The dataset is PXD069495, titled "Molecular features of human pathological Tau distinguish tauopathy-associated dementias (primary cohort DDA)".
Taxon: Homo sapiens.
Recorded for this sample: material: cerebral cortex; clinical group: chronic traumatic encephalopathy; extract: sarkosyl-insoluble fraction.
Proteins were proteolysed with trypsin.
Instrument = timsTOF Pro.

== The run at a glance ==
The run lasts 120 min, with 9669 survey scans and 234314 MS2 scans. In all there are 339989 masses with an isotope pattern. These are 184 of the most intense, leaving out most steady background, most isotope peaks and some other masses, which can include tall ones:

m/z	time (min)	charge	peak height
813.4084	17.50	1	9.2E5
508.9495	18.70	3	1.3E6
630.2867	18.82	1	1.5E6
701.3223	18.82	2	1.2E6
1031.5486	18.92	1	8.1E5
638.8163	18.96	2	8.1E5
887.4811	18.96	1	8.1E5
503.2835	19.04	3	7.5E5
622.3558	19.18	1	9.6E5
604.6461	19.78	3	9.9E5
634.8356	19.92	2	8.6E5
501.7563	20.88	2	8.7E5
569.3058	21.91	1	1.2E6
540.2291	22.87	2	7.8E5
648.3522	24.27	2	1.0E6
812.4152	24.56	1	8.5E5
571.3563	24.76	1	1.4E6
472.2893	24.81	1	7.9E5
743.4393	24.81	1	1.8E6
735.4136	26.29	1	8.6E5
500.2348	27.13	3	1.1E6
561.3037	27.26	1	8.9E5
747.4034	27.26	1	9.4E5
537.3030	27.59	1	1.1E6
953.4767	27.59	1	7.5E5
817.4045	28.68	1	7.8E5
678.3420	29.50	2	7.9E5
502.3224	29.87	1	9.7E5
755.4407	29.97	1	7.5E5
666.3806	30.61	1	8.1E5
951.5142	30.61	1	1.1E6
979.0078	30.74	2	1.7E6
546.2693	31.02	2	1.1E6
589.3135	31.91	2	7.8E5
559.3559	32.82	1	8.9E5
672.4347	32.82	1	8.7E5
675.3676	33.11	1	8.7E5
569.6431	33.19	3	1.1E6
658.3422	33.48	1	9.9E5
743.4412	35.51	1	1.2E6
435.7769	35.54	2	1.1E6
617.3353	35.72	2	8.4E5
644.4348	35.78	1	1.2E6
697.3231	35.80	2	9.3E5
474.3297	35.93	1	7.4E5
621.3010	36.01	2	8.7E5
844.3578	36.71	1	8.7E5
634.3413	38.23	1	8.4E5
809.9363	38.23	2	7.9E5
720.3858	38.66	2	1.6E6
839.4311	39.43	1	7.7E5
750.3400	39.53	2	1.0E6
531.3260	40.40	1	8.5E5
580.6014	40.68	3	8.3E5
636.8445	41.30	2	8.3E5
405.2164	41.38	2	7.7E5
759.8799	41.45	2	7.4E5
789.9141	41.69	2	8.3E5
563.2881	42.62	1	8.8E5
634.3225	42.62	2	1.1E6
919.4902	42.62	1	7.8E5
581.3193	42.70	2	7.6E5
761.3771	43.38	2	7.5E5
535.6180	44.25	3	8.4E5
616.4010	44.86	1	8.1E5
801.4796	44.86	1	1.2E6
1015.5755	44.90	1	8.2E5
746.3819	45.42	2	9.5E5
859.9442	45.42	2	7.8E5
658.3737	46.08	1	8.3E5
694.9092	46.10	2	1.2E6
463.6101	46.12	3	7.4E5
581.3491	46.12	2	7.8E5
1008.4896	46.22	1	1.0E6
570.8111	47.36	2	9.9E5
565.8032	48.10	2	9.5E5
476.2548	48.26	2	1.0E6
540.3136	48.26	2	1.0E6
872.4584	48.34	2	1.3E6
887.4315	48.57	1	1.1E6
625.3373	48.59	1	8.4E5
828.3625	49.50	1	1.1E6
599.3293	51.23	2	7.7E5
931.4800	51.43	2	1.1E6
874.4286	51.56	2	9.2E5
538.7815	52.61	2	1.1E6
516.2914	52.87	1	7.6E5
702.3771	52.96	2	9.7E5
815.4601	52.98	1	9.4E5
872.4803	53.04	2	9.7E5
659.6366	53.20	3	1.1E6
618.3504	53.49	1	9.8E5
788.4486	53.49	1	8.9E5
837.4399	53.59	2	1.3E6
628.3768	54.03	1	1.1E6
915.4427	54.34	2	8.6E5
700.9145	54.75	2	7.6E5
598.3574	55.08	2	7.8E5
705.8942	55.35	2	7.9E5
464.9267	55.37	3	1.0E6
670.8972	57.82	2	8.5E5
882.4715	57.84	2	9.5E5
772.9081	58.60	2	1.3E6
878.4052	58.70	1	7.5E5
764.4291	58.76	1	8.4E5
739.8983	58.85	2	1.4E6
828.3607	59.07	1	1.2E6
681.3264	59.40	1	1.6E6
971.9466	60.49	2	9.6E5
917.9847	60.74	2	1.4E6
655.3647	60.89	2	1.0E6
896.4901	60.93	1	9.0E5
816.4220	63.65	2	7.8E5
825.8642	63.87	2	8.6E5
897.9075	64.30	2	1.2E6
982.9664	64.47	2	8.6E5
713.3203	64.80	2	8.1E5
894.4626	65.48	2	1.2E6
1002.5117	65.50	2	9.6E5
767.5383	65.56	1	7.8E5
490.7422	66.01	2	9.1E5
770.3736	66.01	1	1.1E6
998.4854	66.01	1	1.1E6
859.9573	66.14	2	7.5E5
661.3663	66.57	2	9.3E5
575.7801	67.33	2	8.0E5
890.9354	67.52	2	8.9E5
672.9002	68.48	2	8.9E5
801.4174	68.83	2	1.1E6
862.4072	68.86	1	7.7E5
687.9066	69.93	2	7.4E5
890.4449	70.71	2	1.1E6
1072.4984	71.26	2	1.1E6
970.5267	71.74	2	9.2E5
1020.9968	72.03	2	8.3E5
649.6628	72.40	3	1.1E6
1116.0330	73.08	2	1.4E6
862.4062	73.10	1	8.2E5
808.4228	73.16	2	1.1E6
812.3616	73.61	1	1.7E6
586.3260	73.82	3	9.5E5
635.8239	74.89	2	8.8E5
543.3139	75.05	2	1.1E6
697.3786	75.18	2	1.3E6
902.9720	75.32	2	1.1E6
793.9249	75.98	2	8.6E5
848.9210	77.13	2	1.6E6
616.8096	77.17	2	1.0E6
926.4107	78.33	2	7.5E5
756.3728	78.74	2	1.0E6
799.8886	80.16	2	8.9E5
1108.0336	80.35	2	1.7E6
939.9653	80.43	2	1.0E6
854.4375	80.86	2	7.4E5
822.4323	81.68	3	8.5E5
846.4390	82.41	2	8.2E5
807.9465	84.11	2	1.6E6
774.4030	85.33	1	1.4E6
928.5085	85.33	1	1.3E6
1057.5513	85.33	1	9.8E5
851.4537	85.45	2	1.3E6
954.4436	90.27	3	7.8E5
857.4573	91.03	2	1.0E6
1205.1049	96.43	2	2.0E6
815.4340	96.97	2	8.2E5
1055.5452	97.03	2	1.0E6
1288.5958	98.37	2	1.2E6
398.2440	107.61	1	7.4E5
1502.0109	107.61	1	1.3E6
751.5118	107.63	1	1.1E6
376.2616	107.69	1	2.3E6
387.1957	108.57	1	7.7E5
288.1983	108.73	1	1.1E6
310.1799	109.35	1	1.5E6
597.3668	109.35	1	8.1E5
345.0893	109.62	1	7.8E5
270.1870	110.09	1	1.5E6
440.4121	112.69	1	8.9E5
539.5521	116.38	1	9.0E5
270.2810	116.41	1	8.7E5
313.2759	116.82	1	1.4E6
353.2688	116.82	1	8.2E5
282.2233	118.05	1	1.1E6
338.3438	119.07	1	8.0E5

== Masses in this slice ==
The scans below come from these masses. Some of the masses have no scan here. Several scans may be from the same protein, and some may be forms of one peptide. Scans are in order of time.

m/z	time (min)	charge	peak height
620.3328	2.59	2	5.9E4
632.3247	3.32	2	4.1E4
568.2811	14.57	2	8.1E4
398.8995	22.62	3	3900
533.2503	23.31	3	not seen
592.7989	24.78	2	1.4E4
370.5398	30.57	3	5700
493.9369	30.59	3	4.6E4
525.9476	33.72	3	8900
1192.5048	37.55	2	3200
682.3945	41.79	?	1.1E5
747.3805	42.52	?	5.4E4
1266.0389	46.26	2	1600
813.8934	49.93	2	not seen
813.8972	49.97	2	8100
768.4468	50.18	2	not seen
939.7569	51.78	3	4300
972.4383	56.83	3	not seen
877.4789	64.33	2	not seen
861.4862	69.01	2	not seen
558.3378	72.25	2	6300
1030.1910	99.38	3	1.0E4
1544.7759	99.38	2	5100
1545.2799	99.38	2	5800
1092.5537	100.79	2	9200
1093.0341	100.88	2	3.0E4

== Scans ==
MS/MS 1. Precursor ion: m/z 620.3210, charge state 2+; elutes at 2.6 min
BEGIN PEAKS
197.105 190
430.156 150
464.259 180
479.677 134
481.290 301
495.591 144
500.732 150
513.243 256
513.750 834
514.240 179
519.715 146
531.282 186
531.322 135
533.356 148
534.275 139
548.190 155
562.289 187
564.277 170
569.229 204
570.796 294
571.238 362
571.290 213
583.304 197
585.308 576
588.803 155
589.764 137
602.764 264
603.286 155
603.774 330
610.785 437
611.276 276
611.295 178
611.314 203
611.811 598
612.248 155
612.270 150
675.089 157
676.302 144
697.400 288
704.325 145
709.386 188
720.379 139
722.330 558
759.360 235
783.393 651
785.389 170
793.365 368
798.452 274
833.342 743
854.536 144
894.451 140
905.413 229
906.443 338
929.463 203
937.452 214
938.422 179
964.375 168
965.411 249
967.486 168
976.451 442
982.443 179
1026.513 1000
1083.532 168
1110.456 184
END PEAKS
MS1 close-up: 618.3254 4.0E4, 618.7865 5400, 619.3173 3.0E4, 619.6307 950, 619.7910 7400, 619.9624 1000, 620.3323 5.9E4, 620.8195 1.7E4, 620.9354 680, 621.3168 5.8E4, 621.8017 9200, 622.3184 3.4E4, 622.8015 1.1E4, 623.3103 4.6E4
Peak annotations: 585.31 = y5; 759.36 = y6 +C(pam); 929.46 = y8 +AV; 1026.51 = y9 +P; 481.29 = b5; 783.39 = b7 +C(pam)Q; 583.30 = y10-NH3^2+; 197.11 = b2-NH3; 464.26 = b5-NH3; 611.31 = prec-H2O^2+; 611.81 = prec-NH3^2+
Shortlist:
1) GRPAVC(pam)QPQGR - probable, 95%
From: Keratinocyte proline-rich protein (KPRP, Q5T749) (or a close relative), a common contaminant

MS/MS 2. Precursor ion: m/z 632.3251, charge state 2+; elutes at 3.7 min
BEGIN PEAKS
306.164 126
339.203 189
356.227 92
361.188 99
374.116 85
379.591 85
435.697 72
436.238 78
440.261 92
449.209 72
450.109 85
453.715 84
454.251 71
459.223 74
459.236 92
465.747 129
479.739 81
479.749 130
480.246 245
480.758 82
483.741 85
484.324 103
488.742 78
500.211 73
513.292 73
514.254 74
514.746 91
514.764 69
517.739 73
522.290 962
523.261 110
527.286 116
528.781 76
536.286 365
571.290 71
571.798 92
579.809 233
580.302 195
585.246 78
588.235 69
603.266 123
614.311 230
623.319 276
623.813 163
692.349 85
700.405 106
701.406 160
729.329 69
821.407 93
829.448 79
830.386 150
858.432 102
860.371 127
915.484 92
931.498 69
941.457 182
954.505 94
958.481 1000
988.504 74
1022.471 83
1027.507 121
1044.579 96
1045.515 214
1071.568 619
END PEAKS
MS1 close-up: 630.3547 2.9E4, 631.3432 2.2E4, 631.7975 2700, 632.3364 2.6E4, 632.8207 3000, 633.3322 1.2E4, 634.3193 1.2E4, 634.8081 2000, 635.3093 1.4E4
Peak annotations: 306.16 = y3 +ISS; 1022.47 = y9; 356.23 = b3 +KLN; 484.32 = b4 +K; 700.41 = b6 +TD; 829.45 = b7 +E; 958.48 = b8 +E; 479.75 = b8^2+; 1071.57 = b9 +I; 536.29 = b9^2+; 579.81 = b10^2+ +S; 339.20 = b3-NH3; 941.46 = b8-NH3; 527.29 = b9-H2O^2+; 571.29 = b10-NH3^2+; 623.32 = prec-H2O^2+; 623.81 = prec-NH3^2+; 374.12 = internal DEE; 459.22 = internal NKTD
Shortlist:
1) KLNKTDEEISS - secure, 99%
From: Syntaxin-binding protein 1 (STXBP1, P61764)

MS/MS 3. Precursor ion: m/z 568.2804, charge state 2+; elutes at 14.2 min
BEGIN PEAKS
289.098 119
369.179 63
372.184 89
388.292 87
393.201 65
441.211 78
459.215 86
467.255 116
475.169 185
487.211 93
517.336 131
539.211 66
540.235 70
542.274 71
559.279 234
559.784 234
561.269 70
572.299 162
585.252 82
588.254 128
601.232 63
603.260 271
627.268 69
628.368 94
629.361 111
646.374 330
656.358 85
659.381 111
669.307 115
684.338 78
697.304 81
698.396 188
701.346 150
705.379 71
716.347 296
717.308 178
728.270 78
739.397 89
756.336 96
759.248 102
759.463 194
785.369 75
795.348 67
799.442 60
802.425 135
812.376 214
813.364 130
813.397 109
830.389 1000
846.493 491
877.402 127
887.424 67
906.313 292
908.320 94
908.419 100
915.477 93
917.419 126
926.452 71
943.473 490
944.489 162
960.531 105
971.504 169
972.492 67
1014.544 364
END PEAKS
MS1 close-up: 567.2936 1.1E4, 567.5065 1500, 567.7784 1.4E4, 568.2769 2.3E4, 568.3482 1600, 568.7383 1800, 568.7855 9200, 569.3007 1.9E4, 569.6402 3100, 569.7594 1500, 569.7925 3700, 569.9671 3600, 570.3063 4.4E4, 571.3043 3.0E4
Relative to scan 2, the neutral mass is about 128.09 Da lighter. Shifted by that mass: that scan's b7 to 701.35 (b6 here), b8 to 830.39 (b7 here), b9 to 943.47 (b8 here).
Peak annotations: 908.42 = y8; 572.30 = b5; 701.35 = b6 +E; 830.39 = b7 +E; 943.47 = b8 +I; 812.38 = b7-H2O; 813.36 = b7-NH3; 926.45 = b8-NH3; 915.48 = a8; 475.17 = internal TDEE
Shortlist:
1) LNKTDEEISS - secure, 99%
From: Syntaxin-binding protein 1 (STXBP1, P61764)
Likely also present: NC(pam)SIEEIKK (2+, m/z 567.80): 289.10 = b2; 388.29 = y3; 517.34 = y4; 646.37 = y5; 759.46 = y6; 846.49 = y7

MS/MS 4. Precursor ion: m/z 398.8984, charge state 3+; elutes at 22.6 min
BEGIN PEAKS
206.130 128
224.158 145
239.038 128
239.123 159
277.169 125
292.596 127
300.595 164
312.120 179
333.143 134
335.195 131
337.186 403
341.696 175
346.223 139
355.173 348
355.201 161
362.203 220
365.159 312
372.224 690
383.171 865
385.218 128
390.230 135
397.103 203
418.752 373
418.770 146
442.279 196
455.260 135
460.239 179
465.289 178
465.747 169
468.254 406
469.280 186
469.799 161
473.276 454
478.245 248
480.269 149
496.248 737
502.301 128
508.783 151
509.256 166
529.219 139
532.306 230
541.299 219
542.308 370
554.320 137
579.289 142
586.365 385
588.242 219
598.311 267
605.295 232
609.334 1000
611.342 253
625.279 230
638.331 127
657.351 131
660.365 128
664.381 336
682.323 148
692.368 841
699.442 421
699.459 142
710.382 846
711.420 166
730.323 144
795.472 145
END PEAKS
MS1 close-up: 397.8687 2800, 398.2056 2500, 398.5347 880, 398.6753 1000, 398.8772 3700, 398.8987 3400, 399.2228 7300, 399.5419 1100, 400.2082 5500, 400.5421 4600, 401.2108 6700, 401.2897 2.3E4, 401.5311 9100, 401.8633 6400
Peak annotations: 372.22 = y3 +PQK; 473.28 = y4 +T; 586.37 = y5 +L; 699.44 = y6 +I; 418.75 = y7^2+ +H; 469.28 = y8^2+ +T; 541.30 = y10^2+ +GS; 496.25 = b5; 609.33 = b6 +I; 355.20 = y3-NH3; 455.26 = y4-H2O; 532.31 = y10-H2O^2+; 478.25 = b5-H2O; 468.25 = a5
Shortlist:
1) IGSTHILTPQK - secure, 99%
From: Syntaxin-binding protein 1 (STXBP1, P61764)

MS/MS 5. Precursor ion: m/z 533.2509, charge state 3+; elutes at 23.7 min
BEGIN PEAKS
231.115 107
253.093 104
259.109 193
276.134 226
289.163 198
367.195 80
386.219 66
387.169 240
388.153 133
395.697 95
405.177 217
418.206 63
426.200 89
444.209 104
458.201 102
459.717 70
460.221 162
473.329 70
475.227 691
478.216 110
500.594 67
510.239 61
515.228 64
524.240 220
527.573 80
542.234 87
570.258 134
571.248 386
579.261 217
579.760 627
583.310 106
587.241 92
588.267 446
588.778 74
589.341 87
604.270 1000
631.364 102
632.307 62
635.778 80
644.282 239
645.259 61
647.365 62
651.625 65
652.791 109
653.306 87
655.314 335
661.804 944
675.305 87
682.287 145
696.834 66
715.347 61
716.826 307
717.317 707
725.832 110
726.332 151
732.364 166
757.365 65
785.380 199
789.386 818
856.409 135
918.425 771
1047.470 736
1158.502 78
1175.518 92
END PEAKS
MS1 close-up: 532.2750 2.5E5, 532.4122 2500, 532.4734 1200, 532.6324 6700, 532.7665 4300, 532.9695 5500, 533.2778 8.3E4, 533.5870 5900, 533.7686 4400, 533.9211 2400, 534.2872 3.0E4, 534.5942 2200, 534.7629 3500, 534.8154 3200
Peak annotations: 289.16 = y2 +NR; 418.21 = y3 +E; 475.23 = y4 +G; 604.27 = y5 +E; 732.36 = y6 +K; 789.39 = y7 +G; 918.43 = y8 +E; 459.72 = y8^2+; 1047.47 = y9 +E; 524.24 = y9^2+; 588.27 = y10^2+ +Q; 661.80 = y11^2+ +F; 725.83 = y12^2+ +Q; 276.13 = b2 +FQ; 458.20 = y4-NH3; 587.24 = y5-NH3; 1158.50 = y10-NH3; 579.26 = y10-H2O^2+; 579.76 = y10-NH3^2+; 652.79 = y11-H2O^2+; 716.83 = y12-H2O^2+; 717.32 = y12-NH3^2+; 259.11 = b2-NH3; 527.57 = prec-NH3^3+; 387.17 = internal FQE-H2O; 405.18 = internal FQE; 444.21 = internal EEGK; 726.33 = y12^2+ isotope
Shortlist:
1) FQFQEEGKEGENR - secure, 99%
From: Actin-related protein 2/3 complex subunit 2 (ARPC2, O15144)

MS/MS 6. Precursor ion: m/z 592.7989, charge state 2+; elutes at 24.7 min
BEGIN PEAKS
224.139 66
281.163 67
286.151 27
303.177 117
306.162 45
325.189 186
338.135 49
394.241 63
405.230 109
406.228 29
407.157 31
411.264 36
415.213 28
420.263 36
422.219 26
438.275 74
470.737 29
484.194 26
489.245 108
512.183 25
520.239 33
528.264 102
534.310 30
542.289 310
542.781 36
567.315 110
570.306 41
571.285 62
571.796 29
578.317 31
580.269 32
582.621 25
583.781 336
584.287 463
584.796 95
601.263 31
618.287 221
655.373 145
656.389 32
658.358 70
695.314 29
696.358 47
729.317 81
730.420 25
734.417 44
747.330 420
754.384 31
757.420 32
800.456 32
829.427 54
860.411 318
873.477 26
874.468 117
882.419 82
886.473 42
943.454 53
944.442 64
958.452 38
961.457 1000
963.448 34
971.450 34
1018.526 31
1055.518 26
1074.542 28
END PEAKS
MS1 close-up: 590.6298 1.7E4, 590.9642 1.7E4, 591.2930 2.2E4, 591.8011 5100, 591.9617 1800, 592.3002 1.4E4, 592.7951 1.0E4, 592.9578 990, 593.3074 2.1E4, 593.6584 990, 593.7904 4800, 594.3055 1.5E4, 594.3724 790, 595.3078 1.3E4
Peak annotations: none made
Shortlist: no reliable match

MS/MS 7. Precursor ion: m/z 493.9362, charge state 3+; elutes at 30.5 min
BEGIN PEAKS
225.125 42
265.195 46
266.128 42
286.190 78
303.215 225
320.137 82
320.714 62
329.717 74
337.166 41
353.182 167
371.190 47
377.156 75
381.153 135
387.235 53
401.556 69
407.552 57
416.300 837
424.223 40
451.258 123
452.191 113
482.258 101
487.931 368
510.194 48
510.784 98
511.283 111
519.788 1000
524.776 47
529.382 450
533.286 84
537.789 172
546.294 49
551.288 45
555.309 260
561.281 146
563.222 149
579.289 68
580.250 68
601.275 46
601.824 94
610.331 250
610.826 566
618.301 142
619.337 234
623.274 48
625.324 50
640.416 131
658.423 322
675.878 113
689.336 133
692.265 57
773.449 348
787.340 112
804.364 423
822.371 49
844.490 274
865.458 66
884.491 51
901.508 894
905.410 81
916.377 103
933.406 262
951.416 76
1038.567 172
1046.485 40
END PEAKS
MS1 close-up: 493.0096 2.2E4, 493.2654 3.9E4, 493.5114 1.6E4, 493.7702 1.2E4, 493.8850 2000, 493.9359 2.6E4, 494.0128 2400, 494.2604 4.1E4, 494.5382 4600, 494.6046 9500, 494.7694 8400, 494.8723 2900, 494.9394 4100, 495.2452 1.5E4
Peak annotations: 303.22 = y2 +KR; 416.30 = y3 +L; 529.38 = y4 +L; 265.20 = y4^2+; 658.42 = y5 +E; 329.72 = y5^2+; 773.45 = y6 +D; 387.24 = y6^2+; 844.49 = y7 +A; 901.51 = y8 +G; 451.26 = y8^2+; 1038.57 = y9 +H; 519.79 = y9^2+; 555.31 = y10^2+ +A; 619.34 = y11^2+ +Q; 675.88 = y12^2+ +L; 371.19 = b3 +ELQ; 579.29 = b5 +AH; 822.37 = b8 +GAD; 951.42 = b9 +E; 286.19 = y2-NH3; 640.42 = y5-H2O; 320.71 = y5-H2O^2+; 884.49 = y8-NH3; 510.78 = y9-H2O^2+; 511.28 = y9-NH3^2+; 546.29 = y10-H2O^2+; 610.33 = y11-H2O^2+; 610.83 = y11-NH3^2+; 225.13 = b2-H2O; 353.18 = b3-H2O; 424.22 = b4-H2O; 561.28 = b5-H2O; 618.30 = b6-H2O; 689.34 = b7-H2O; 804.36 = b8-H2O; 933.41 = b9-H2O; 1046.49 = b10-H2O; 487.93 = prec-H2O^3+; 381.15 = internal HGAD
Shortlist:
1) ELQAHGADELLKR - secure, 99%
From: Actin-related protein 2/3 complex subunit 2 (ARPC2, O15144)

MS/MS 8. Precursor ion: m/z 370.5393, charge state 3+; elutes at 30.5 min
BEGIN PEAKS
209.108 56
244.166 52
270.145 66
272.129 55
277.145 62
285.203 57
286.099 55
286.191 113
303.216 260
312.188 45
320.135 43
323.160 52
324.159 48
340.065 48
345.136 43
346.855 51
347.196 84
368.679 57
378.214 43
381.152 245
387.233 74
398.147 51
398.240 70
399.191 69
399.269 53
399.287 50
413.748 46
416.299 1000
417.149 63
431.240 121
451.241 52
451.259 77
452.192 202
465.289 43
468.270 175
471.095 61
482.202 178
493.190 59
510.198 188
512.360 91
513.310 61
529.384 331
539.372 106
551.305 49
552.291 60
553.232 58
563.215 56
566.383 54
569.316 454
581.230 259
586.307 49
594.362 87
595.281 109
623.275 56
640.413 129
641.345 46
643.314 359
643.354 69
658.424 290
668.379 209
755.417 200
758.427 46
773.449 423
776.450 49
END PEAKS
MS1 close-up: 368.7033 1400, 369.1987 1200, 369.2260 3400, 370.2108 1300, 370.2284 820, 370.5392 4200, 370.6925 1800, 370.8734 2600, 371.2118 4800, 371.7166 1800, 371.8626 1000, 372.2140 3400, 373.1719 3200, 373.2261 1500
Compared with scan 7, the neutral mass is about 370.19 Da lighter. The two peak together, so the shorter may have broken off the longer in the ion source. Recurring here: scan 7's y2, y3, y4, y5, y6, y6^2+ and y8^2+. Moved by the same mass: scan 7's b8 to 452.19 (b5 here), b9 to 581.23 (b6 here).
Peak annotations: 303.22 = y2 +KR; 416.30 = y3 +L; 529.38 = y4 +L; 658.42 = y5 +E; 773.45 = y6 +D; 387.23 = y6^2+; 451.26 = y8^2+ +GA; 452.19 = b5; 581.23 = b6 +E; 285.20 = y2-H2O; 286.19 = y2-NH3; 399.27 = y3-NH3; 512.36 = y4-NH3; 640.41 = y5-H2O; 413.75 = y7-H2O^2+; 563.22 = b6-H2O; 381.15 = internal HGAD
Shortlist:
1) AHGADELLKR - secure, 99%
From: Actin-related protein 2/3 complex subunit 2 (ARPC2, O15144)

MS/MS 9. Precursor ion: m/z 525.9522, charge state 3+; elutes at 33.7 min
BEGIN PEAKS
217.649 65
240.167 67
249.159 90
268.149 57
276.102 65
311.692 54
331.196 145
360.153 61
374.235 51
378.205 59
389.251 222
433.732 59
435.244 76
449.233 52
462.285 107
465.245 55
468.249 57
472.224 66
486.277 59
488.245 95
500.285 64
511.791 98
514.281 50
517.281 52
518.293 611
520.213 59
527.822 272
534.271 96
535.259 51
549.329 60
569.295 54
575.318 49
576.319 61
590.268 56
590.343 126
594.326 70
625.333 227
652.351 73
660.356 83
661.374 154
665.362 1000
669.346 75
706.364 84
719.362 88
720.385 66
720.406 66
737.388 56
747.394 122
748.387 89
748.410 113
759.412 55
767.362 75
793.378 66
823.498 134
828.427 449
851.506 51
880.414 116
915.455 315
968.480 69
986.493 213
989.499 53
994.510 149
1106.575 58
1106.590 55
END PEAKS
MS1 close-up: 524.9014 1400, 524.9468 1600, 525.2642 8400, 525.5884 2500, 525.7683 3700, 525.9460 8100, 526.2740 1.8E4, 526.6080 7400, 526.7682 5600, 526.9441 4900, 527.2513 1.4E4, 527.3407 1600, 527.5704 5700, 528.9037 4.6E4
Peak annotations: 389.25 = y3 +TLR; 518.29 = y4 +E; 665.36 = y5 +F; 828.43 = y6 +Y; 915.46 = y7 +S; 986.49 = y8 +A; 462.29 = b4; 590.34 = b5 +Q; 661.37 = b6 +A; 331.20 = b6^2+; 748.41 = b7 +S; 500.29 = y4-H2O; 449.23 = y7-H2O^2+; 968.48 = y8-H2O
Shortlist:
1) HKPVQASYFETLR - secure, 99%
From: Diphosphoinositol polyphosphate phosphohydrolase 1 (NUDT3, O95989)

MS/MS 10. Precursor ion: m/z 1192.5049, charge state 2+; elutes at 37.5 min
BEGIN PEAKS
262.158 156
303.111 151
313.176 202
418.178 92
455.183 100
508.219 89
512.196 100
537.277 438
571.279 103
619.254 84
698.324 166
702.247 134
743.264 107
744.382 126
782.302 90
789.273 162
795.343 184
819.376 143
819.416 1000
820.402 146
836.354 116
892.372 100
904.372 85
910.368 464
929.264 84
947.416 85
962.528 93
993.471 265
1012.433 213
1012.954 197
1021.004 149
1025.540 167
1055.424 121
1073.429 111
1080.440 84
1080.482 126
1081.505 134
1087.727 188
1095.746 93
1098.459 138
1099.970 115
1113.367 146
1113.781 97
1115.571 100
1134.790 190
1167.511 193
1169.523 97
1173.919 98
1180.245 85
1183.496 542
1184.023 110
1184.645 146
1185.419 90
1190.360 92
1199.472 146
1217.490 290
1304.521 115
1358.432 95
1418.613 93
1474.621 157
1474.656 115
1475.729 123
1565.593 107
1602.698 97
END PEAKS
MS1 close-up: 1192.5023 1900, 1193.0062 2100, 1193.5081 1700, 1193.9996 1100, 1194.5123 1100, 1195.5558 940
Peak annotations: 537.28 = y4; 819.42 = y7 +GPQ; 993.47 = y8 +C(pam); 1080.48 = y9 +S; 1167.51 = y10 +S; 1474.62 = y13 +GSY; 1602.70 = y14 +Q; 947.42 = y16^2+ +QY; 1098.46 = y18^2+ +QC(pam); 619.25 = b5; 782.30 = b6 +Y; 910.37 = b7 +Q; 1217.49 = b10 +GSY; 1304.52 = b11 +S; 1565.59 = b13 +SC(pam); 744.38 = y6-H2O; 892.37 = b7-H2O; 1199.47 = b10-H2O; 1183.50 = prec-H2O^2+; 303.11 = internal QC(pam)
Shortlist:
1) STQC(pam)QYQGSYSSC(pam)GPQFQSR - secure, 99%
From: Keratinocyte proline-rich protein (KPRP, Q5T749) (or a close relative), a common contaminant

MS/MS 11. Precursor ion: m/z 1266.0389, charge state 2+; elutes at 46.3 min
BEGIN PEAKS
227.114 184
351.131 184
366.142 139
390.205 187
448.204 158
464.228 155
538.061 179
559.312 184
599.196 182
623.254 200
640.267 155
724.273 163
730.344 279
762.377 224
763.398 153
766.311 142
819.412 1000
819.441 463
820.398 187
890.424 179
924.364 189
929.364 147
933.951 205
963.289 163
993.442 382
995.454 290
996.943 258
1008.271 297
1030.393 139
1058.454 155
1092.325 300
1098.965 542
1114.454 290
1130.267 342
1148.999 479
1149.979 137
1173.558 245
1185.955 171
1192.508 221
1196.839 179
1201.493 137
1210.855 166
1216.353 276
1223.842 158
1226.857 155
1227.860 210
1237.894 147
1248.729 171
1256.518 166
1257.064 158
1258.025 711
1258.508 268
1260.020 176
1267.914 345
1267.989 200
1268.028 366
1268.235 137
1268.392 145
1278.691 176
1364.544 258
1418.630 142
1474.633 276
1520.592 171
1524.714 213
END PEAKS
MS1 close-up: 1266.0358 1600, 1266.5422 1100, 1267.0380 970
Relative to scan 10, the neutral mass is about 147.07 Da heavier. Shared peaks include scan 10's y7 and y13. Shifted by that mass: scan 10's b5 to 766.31 (b6 here), b6 to 929.36 (b7 here), b10 to 1364.54 (b11 here).
Peak annotations: 390.21 = y3 +QSR; 762.38 = y6 +PQF; 819.41 = y7 +G; 993.44 = y8 +C(pam); 1474.63 = y13; 1149.00 = y19^2+; 1192.51 = y20^2+ +S; 766.31 = b6; 929.36 = b7 +Y; 1114.45 = b9 +QG; 1201.49 = b10 +S; 1364.54 = b11 +Y; 1520.59 = b13-H2O
Shortlist:
1) FSTQC(pam)QYQGSYSSC(pam)GPQFQSR - secure, 99%
From: Keratinocyte proline-rich protein (KPRP, Q5T749) (or a close relative), a common contaminant

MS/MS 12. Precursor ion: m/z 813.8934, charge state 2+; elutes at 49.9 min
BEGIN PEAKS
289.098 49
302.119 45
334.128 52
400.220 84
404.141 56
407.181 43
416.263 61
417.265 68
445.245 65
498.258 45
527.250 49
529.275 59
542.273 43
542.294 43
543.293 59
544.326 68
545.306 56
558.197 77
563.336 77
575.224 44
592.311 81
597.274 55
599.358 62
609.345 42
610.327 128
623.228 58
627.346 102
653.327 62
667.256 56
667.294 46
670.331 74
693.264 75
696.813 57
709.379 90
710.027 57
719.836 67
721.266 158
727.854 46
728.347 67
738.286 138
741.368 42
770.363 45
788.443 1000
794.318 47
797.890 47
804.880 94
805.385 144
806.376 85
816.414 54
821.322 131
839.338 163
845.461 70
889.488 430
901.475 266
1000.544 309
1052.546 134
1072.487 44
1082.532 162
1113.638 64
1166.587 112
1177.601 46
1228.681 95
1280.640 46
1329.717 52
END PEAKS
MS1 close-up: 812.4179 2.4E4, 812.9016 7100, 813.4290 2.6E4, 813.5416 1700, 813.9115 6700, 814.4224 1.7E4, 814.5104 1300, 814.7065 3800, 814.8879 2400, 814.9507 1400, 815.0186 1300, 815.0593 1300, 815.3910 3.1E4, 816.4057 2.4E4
Peak annotations: 416.26 = y3 +QLR; 563.34 = y4 +F; 788.44 = y6 +PQ; 889.49 = y7 +T; 445.25 = y7^2+; 1052.55 = y8 +Y; 1166.59 = y9 +N; 1280.64 = y10 +N; 727.85 = y11^2+ +C(pam); 575.22 = b5; 738.29 = b6 +Y; 839.34 = b7 +T; 558.20 = b5-NH3; 721.27 = b6-NH3; 821.32 = b7-H2O; 804.88 = prec-H2O^2+; 805.39 = prec-NH3^2+; 289.10 = internal C(pam)N
Shortlist:
1) ATC(pam)NNYTPQFQLR - secure, 99%
From: Keratinocyte proline-rich protein (KPRP, Q5T749) (or a close relative), a common contaminant

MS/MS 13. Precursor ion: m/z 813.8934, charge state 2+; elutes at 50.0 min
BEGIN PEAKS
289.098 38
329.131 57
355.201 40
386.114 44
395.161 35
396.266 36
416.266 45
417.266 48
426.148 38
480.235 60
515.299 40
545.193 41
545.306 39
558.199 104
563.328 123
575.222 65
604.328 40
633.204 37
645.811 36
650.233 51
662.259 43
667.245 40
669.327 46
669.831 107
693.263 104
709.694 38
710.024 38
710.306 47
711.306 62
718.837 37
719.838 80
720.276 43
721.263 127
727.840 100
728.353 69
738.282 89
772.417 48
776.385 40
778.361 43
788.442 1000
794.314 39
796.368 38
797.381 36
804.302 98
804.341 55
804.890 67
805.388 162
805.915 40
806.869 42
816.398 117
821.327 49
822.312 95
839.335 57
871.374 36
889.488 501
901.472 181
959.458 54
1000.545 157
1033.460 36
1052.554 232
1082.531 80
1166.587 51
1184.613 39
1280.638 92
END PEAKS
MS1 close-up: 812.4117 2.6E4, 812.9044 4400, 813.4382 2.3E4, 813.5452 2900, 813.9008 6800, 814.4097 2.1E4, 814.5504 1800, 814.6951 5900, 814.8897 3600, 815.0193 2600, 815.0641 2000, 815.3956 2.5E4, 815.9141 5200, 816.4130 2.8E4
The same precursor as scan 12 and at about the same time. Shared peaks include scan 12's y3, y4, y6, y7, y8, y9, y10 and y11^2+.
Peak annotations: 416.27 = y3 +QLR; 563.33 = y4 +F; 788.44 = y6 +PQ; 889.49 = y7 +T; 1052.55 = y8 +Y; 1166.59 = y9 +N; 1280.64 = y10 +N; 727.84 = y11^2+ +C(pam); 778.36 = y12^2+ +T; 575.22 = b5; 738.28 = b6 +Y; 839.34 = b7 +T; 718.84 = y11-H2O^2+; 329.13 = b3-H2O; 558.20 = b5-NH3; 720.28 = b6-H2O; 721.26 = b6-NH3; 821.33 = b7-H2O; 822.31 = b7-NH3; 804.89 = prec-H2O^2+; 805.39 = prec-NH3^2+; 289.10 = internal C(pam)N
Shortlist:
1) ATC(pam)NNYTPQFQLR - secure, 99%
From: Keratinocyte proline-rich protein (KPRP, Q5T749) (or a close relative), a common contaminant

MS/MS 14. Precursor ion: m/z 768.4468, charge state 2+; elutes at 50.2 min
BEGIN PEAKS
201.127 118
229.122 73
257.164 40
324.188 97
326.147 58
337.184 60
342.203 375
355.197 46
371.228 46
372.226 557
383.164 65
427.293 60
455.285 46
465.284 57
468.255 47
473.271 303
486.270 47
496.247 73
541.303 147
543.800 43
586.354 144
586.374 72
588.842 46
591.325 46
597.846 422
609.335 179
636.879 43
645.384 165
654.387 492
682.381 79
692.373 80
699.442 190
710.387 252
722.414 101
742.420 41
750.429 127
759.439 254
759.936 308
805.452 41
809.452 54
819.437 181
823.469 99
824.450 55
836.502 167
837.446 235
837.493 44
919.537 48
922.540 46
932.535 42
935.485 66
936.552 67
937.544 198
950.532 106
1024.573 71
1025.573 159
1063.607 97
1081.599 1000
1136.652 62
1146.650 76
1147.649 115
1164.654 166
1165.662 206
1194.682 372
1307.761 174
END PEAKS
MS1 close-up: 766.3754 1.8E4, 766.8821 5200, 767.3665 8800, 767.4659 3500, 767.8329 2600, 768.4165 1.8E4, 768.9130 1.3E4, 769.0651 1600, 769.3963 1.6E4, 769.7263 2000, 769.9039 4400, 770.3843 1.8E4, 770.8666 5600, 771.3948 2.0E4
Relative to scan 4, this peptide measures about 341.21 Da heavier. Recurring here: that scan's y3, y4, y5, y6 and y10^2+. Moved by the same mass: scan 4's b5 to 837.45 (b8 here), b6 to 950.53 (b9 here).
Peak annotations: 372.23 = y3 +PQK; 473.27 = y4 +T; 586.35 = y5 +L; 699.44 = y6 +I; 836.50 = y7 +H; 937.54 = y8 +T; 1024.57 = y9 +S; 1081.60 = y10 +G; 541.30 = y10^2+; 1194.68 = y11 +I; 597.85 = y11^2+; 1307.76 = y12 +L; 654.39 = y12^2+; 229.12 = b2 +EV; 342.20 = b3 +L; 455.29 = b4 +I; 837.45 = b8; 950.53 = b9 +I; 1063.61 = b10 +L; 1164.65 = b11 +T; 355.20 = y3-NH3; 919.54 = y8-H2O; 588.84 = y11-H2O^2+; 645.38 = y12-H2O^2+; 324.19 = b3-H2O; 682.38 = b7-H2O; 819.44 = b8-H2O; 932.54 = b9-H2O; 1146.65 = b11-H2O; 201.13 = a2; 427.29 = a4; 809.45 = a8; 922.54 = a9; 759.44 = prec-H2O^2+; 759.94 = prec-NH3^2+; 326.15 = internal STH; 371.23 = internal LIGS; 465.28 = internal THIL; 1165.66 = b11 isotope
Shortlist:
1) EVLIGSTHILTPQK - secure, 99%
From: Syntaxin-binding protein 1 (STXBP1, P61764)

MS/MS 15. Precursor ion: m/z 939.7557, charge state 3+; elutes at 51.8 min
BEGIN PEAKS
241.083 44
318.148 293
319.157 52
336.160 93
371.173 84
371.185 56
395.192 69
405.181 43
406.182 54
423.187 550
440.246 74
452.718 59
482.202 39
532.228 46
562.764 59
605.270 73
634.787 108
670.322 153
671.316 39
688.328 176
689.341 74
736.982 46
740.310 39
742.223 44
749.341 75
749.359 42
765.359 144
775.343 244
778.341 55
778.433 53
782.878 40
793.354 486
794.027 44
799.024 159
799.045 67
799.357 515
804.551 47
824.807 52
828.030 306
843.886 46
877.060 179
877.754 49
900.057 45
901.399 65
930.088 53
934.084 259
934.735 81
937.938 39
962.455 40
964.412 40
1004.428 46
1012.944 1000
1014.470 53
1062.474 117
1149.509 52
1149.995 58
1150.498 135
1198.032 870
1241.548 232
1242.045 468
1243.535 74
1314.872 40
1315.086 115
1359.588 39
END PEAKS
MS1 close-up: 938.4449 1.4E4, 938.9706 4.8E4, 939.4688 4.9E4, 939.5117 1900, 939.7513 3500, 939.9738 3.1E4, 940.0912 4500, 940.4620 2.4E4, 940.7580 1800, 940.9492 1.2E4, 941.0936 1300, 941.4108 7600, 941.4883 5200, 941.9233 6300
Peak annotations: 670.32 = y5; 452.72 = y7^2+ +SF; 562.76 = y9^2+ +YG; 634.79 = y11^2+ +GS; 749.34 = y13^2+ +TQ; 964.41 = y16^2+ +QC(pam)Q; 1012.94 = y17^2+ +P; 1062.47 = y18^2+ +V; 1149.51 = y19^2+ +C(pam); 1198.03 = y20^2+ +P; 1241.55 = y21^2+ +S; 828.03 = y21^3+; 1315.09 = y22^2+ +F; 877.06 = y22^3+; 336.16 = b3 +TSF; 423.19 = b4 +S; 793.35 = b7 +PC(pam)V; 1004.43 = y17-NH3^2+; 318.15 = b3-H2O; 405.18 = b4-H2O; 775.34 = b7-H2O; 395.19 = a4; 765.36 = a7; 934.08 = prec-NH3^3+; 371.17 = internal PC(pam)V; 1242.05 = y21^2+ isotope
Shortlist:
1) TSFSPC(pam)VPQC(pam)QTQGSYGSFTEQHR - secure, 99%
From: Keratinocyte proline-rich protein (KPRP, Q5T749) (or a close relative), a common contaminant

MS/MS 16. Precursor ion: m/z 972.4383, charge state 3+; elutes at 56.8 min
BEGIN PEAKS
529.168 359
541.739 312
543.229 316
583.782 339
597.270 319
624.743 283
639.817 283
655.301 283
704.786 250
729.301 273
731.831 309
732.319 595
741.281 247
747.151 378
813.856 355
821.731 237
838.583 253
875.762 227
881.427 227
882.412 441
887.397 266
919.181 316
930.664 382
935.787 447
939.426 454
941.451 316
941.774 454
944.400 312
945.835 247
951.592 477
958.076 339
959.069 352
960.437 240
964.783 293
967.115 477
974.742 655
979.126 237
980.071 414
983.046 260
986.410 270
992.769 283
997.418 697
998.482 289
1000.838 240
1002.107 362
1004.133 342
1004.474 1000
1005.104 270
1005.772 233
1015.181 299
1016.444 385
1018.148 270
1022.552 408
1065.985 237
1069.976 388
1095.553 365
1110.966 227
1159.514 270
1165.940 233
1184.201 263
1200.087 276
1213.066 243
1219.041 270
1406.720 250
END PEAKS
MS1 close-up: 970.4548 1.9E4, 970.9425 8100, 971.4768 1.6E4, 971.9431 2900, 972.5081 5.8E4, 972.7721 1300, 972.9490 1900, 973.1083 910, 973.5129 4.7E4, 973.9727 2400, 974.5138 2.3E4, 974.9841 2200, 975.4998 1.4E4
Peak annotations: 597.27 = y10^2+; 731.83 = y13^2+ +PGD; 543.23 = b5; 729.30 = b6 +W; 997.42 = b9 +GPN
Shortlist:
1) SPSPC(pam)WGPNPVPYPGDLGC(pam)HESSPHR - uncertain, 60%
From: Keratinocyte proline-rich protein (KPRP, Q5T749) (or a close relative), a common contaminant, if the peptide is right

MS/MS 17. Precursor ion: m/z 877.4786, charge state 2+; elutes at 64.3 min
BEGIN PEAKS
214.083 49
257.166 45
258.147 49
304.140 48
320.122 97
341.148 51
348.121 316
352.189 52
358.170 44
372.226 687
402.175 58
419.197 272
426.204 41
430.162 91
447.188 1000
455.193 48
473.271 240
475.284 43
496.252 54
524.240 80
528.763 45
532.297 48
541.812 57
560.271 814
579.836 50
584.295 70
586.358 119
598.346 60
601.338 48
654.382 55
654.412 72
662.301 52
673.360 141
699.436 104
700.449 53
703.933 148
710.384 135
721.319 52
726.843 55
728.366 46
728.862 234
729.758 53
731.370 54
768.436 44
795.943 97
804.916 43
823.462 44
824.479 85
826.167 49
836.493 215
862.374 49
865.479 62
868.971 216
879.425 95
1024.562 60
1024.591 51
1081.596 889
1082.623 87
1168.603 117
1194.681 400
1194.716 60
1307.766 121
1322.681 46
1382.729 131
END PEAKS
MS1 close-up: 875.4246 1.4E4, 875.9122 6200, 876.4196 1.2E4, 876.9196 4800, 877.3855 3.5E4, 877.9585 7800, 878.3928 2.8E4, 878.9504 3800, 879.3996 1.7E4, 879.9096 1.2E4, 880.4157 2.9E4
Compared with scan 14, this peptide measures about 218.06 Da heavier. The peaks in common include scan 14's y5, y6, y7, y9, y10, y11, y12 and y12^2+. Moved by the same mass: scan 14's b2 to 447.19 (b3 here), b3 to 560.27 (b4 here), b4 to 673.36 (b5 here), b9 to 1168.60 (b10 here), b11 to 1382.73 (b12 here).
Peak annotations: 372.23 = y3 +PQK; 473.27 = y4 +T; 586.36 = y5 +L; 699.44 = y6 +I; 836.49 = y7 +H; 1024.59 = y9 +ST; 1081.60 = y10 +G; 1194.68 = y11 +I; 1307.77 = y12 +L; 654.38 = y12^2+; 703.93 = y13^2+ +V; 768.44 = y14^2+ +E; 348.12 = b2 +W(diox)E; 447.19 = b3 +V; 560.27 = b4 +L; 673.36 = b5 +I; 1168.60 = b10; 1382.73 = b12 +LT; 258.15 = y2-NH3; 532.30 = y10-H2O^2+; 320.12 = a2; 419.20 = a3; 868.97 = prec-NH3^2+
Shortlist:
1) W(diox)EVLIGSTHILTPQK - probable, 90%
From: Syntaxin-binding protein 1 (STXBP1, P61764)

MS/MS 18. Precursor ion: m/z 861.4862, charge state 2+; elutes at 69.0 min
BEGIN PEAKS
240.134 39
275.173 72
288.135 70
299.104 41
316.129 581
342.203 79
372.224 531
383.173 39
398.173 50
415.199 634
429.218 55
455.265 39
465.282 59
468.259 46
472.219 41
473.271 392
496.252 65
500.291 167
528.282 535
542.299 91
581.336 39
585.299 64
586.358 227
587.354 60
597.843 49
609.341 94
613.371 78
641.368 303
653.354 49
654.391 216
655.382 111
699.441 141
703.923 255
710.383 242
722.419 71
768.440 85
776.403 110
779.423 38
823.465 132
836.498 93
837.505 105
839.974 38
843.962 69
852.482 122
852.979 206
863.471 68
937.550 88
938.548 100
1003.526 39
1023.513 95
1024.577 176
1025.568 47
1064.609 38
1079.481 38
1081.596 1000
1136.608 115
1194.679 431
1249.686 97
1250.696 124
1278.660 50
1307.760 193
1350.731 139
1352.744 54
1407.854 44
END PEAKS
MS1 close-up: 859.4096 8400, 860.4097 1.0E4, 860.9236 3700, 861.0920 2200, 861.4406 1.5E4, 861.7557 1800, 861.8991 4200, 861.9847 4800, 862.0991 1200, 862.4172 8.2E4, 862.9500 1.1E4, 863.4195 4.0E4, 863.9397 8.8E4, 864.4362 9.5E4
Compared with scan 17, the neutral mass is about 31.98 Da lighter. The peaks in common include that scan's y7, y9, y10, y11, y12, y12^2+, y13^2+ and y14^2+. Moved by the same mass: that scan's b2 to 316.13, b3 to 415.20, b4 to 528.28, b5 to 641.37, b10 to 1136.61.
Peak annotations: 275.17 = y2 +QK; 372.22 = y3 +P; 473.27 = y4 +T; 586.36 = y5 +L; 699.44 = y6 +I; 836.50 = y7 +H; 937.55 = y8 +T; 1024.58 = y9 +S; 1081.60 = y10 +G; 1194.68 = y11 +I; 597.84 = y11^2+; 1307.76 = y12 +L; 654.39 = y12^2+; 703.92 = y13^2+ +V; 768.44 = y14^2+ +E; 316.13 = b2 +WE; 415.20 = b3 +V; 528.28 = b4 +L; 641.37 = b5 +I; 1023.51 = b9; 1136.61 = b10 +I; 1249.69 = b11 +L; 1350.73 = b12 +T; 455.27 = y4-H2O; 779.42 = b14-H2O^2+; 288.14 = a2; 613.37 = a5; 852.48 = prec-H2O^2+; 852.98 = prec-NH3^2+; 342.20 = internal EVL; 465.28 = internal THIL; 938.55 = y8 isotope; 1250.70 = b11 isotope
Shortlist:
1) WEVLIGSTHILTPQK - secure, 99%
From: Syntaxin-binding protein 1 (STXBP1, P61764)

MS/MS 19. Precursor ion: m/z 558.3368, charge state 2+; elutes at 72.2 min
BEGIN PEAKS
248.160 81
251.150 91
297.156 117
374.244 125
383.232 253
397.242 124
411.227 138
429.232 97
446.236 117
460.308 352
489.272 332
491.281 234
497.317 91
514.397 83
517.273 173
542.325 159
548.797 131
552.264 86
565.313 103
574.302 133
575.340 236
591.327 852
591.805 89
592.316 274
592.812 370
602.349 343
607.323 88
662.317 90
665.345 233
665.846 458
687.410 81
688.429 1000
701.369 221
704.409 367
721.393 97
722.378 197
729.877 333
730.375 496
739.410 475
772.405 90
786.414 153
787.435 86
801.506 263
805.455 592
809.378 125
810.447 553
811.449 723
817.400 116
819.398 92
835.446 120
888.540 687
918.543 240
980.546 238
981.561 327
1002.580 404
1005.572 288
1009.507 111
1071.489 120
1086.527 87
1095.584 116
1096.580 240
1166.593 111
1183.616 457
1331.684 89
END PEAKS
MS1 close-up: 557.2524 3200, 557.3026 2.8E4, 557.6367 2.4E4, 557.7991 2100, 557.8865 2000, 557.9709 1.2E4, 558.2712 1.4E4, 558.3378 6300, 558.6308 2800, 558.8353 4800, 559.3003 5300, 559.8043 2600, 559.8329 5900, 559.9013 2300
Peak annotations: 248.16 = y2 +TK; 460.31 = y4 +IV; 575.34 = y5 +D; 688.43 = y6 +L; 801.51 = y7 +I; 888.54 = y8 +S; 1002.58 = y9 +N; 297.16 = b3-H2O; 411.23 = b4-NH3; 429.23 = internal SILD
Shortlist:
1) INSILDIVTK - secure, 99%
From: Raftlin-2 (RFTN2, Q52LD8)

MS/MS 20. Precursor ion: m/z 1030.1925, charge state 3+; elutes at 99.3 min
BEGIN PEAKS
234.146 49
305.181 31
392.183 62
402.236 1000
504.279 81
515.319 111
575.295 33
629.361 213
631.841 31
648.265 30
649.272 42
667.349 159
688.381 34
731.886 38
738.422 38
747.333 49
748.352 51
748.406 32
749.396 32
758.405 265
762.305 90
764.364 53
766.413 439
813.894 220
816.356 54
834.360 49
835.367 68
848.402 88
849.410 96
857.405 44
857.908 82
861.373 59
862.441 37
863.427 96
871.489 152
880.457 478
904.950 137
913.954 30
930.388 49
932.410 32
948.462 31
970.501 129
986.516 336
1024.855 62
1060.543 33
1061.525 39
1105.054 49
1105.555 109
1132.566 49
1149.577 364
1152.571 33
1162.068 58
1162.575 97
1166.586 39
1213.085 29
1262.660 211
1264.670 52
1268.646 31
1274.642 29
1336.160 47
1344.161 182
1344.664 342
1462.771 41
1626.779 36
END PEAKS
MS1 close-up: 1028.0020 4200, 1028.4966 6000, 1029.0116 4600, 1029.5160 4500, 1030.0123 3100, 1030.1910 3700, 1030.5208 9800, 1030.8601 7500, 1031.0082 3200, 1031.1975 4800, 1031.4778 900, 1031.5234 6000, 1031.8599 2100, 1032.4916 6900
Peak annotations: 234.15 = y2 +SK; 305.18 = y3 +A; 402.24 = y4 +P; 515.32 = y5 +L; 629.36 = y6 +N; 758.41 = y7 +E; 871.49 = y8 +L; 986.52 = y9 +D; 1149.58 = y10 +Y; 575.30 = y10^2+; 1262.66 = y11 +L; 631.84 = y11^2+; 688.38 = y12^2+ +L; 1462.77 = y13 +S; 731.89 = y13^2+; 1105.05 = y20^2+; 1162.07 = y21^2+ +N; 667.35 = b6; 766.41 = b7 +V; 880.46 = b8 +N; 1626.78 = b15; 1132.57 = y10-NH3; 748.41 = b7-H2O; 862.44 = b8-H2O; 863.43 = b8-NH3; 738.42 = a7; 392.18 = internal LYD; 648.27 = internal PESGYN; 1105.56 = y20^2+ isotope; 1162.58 = y21^2+ isotope
Shortlist:
1) VYGSFLVNPESGYNVSLLYDLENLPASK - secure, 99%
From: Actin-related protein 2/3 complex subunit 2 (ARPC2, O15144)

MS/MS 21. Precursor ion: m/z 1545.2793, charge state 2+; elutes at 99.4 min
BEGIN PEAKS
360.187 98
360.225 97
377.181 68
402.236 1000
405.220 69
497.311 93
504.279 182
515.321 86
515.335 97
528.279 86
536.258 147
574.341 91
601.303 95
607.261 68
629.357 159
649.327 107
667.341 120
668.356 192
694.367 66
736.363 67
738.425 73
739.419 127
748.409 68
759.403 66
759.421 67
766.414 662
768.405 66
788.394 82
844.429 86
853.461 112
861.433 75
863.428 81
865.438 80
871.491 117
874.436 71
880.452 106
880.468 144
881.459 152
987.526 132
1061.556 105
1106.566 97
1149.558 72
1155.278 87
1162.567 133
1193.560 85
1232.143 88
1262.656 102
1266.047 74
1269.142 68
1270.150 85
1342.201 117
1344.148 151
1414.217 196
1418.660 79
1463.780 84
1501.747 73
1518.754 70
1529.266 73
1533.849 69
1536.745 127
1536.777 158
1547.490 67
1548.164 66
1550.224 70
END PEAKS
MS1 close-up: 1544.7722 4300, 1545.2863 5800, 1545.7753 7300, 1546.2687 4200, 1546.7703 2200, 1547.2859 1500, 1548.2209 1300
Compared with scan 20, the neutral mass is about 0.99 Da heavier. Shared peaks include scan 20's b7, b8, y4, y5, y6, y8, y10 and y11. Shifted by that mass, divided by the ion's charge: scan 20's y21^2+ to 1162.57.
Peak annotations: 402.24 = y4; 515.32 = y5 +L; 629.36 = y6 +N; 871.49 = y8 +LE; 1149.56 = y10 +YD; 1262.66 = y11 +L; 1162.57 = y21^2+; 1342.20 = y24^2+ +FLV; 1414.22 = y26^2+ +GS; 667.34 = b6; 766.41 = b7 +V; 880.45 = b8 +N; 1106.57 = b10 +PE; 1193.56 = b11 +S; 497.31 = y5-H2O; 853.46 = y8-H2O; 536.26 = b5-H2O; 649.33 = b6-H2O; 748.41 = b7-H2O; 863.43 = b8-NH3; 1536.75 = prec-NH3^2+; 360.23 = internal FLV
Shortlist:
1) VYGSFLVNPESGYN(deam)VSLLYDLENLPASK - uncertain, 60%
2) VYGSFLVNPESGYNVSLLYDLENLPASK isolated at M+1 - outside chance, 10%
From: Actin-related protein 2/3 complex subunit 2 (ARPC2, O15144), if the peptide is right

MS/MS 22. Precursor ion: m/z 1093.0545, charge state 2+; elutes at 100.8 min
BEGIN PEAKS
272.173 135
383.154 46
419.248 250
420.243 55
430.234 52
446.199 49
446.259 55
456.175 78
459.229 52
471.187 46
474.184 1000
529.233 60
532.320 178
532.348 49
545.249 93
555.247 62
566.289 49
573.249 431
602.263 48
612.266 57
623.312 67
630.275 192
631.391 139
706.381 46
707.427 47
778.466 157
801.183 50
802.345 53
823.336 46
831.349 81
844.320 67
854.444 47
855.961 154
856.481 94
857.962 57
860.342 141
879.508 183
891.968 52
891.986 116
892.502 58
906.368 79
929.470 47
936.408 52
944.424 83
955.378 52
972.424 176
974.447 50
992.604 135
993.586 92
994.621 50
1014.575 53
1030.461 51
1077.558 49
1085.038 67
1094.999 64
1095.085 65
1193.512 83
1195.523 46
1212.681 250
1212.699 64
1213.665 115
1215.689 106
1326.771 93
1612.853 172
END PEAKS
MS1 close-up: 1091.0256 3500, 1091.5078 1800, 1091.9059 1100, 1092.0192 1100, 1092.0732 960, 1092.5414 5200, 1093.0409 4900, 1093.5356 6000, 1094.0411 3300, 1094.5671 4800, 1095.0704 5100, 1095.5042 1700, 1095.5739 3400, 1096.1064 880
Peak annotations: 272.17 = y2 +PR; 419.25 = y3 +F; 532.32 = y4 +L; 631.39 = y5 +V; 778.47 = y6 +F; 879.51 = y7 +T; 992.60 = y8 +I; 1212.68 = y10 +GY; 1612.85 = y14; 891.97 = y16^2+ +AV; 474.18 = b5; 573.25 = b6 +V; 630.28 = b7 +G; 860.34 = b9 +DN(deam); 1193.51 = b12 +IGY; 456.18 = b5-H2O; 555.25 = b6-H2O; 612.27 = b7-H2O
Shortlist:
1) DTDAAVGDN(deam)IGYITFVLFPR - favoured, 80%
2) DTDAAVGDNIGYITFVLFPR isolated at M+1 - outside chance, 10%
From: Actin-related protein 2/3 complex subunit 2 (ARPC2, O15144)

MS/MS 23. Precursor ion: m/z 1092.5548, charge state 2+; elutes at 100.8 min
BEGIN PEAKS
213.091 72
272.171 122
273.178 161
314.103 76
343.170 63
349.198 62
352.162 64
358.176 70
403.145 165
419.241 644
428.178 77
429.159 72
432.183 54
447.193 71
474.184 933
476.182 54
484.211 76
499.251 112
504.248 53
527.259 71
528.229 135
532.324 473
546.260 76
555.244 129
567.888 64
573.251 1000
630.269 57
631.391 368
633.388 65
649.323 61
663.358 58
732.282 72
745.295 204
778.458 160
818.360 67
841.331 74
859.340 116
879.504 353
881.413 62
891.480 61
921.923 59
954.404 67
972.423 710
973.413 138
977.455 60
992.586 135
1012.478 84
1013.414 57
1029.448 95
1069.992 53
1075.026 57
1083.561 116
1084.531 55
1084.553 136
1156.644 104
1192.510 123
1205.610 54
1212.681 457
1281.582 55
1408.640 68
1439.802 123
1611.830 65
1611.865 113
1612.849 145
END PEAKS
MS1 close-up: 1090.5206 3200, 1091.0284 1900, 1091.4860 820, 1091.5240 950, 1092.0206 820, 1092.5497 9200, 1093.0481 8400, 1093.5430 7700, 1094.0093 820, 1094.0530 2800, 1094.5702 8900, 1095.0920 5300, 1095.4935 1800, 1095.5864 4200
Peak annotations: 272.17 = y2 +PR; 419.24 = y3 +F; 532.32 = y4 +L; 631.39 = y5 +V; 778.46 = y6 +F; 879.50 = y7 +T; 992.59 = y8 +I; 1212.68 = y10 +GY; 1439.80 = y12 +NI; 1611.87 = y14 +GD; 891.48 = y16^2+ +AV; 403.15 = b4; 474.18 = b5 +A; 573.25 = b6 +V; 630.27 = b7 +G; 745.30 = b8 +D; 859.34 = b9 +N; 972.42 = b10 +I; 1029.45 = b11 +G; 1192.51 = b12 +Y; 555.24 = b6-H2O; 841.33 = b9-H2O; 954.40 = b10-H2O
Shortlist:
1) DTDAAVGDNIGYITFVLFPR - secure, 99%
From: Actin-related protein 2/3 complex subunit 2 (ARPC2, O15144)

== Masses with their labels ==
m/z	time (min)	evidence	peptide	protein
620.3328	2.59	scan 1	GRPAVC(pam)QPQGR	KPRP (or a close relative), a contaminant
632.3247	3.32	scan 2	KLNKTDEEISS	STXBP1
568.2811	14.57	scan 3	LNKTDEEISS	STXBP1
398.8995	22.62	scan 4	IGSTHILTPQK	STXBP1
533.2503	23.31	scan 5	FQFQEEGKEGENR	ARPC2
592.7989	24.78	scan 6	unlabelled	-
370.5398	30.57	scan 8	AHGADELLKR	ARPC2
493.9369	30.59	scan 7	ELQAHGADELLKR	ARPC2
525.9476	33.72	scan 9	HKPVQASYFETLR	NUDT3
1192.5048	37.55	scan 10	STQC(pam)QYQGSYSSC(pam)GPQFQSR	KPRP (or a close relative), a contaminant
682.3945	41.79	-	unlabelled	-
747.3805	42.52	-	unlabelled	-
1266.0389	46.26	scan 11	FSTQC(pam)QYQGSYSSC(pam)GPQFQSR	KPRP (or a close relative), a contaminant
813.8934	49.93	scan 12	ATC(pam)NNYTPQFQLR	KPRP (or a close relative), a contaminant
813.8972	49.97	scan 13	ATC(pam)NNYTPQFQLR	KPRP (or a close relative), a contaminant
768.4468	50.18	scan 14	EVLIGSTHILTPQK	STXBP1
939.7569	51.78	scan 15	TSFSPC(pam)VPQC(pam)QTQGSYGSFTEQHR	KPRP (or a close relative), a contaminant
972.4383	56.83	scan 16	SPSPC(pam)WGPNPVPYPGDLGC(pam)HESSPHR (uncertain)	KPRP (or a close relative), a contaminant, if the peptide is right
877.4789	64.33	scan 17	W(diox)EVLIGSTHILTPQK	STXBP1
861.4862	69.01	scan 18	WEVLIGSTHILTPQK	STXBP1
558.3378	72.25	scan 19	INSILDIVTK	RFTN2
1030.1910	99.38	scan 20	VYGSFLVNPESGYNVSLLYDLENLPASK	ARPC2
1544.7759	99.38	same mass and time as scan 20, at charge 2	VYGSFLVNPESGYNVSLLYDLENLPASK	ARPC2
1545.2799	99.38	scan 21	VYGSFLVNPESGYN(deam)VSLLYDLENLPASK (uncertain)	ARPC2, if the peptide is right
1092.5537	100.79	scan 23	DTDAAVGDNIGYITFVLFPR	ARPC2
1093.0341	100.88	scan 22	DTDAAVGDN(deam)IGYITFVLFPR (uncertain)	ARPC2

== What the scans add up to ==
- Scans 1, 10, 11, 12, 13 and 15: 5 peptides of Keratinocyte proline-rich protein (KPRP, Q5T749), a common contaminant. These scans cover residues 167-211 and 225-248 of its 579 residues. Scan 16 may belong here too.
- Scans 2, 3, 4, 14, 17 and 18: 5 peptides of Syntaxin-binding protein 1 (STXBP1, P61764). These scans cover residues 563-577 and 584-594 of its 594 residues.
- Scans 5, 7, 8, 20, 22 and 23: 5 peptides of Actin-related protein 2/3 complex subunit 2 (ARPC2, O15144). These scans cover residues 66-106, 129-141 and 211-230 of its 300 residues. Scan 21 may belong here too.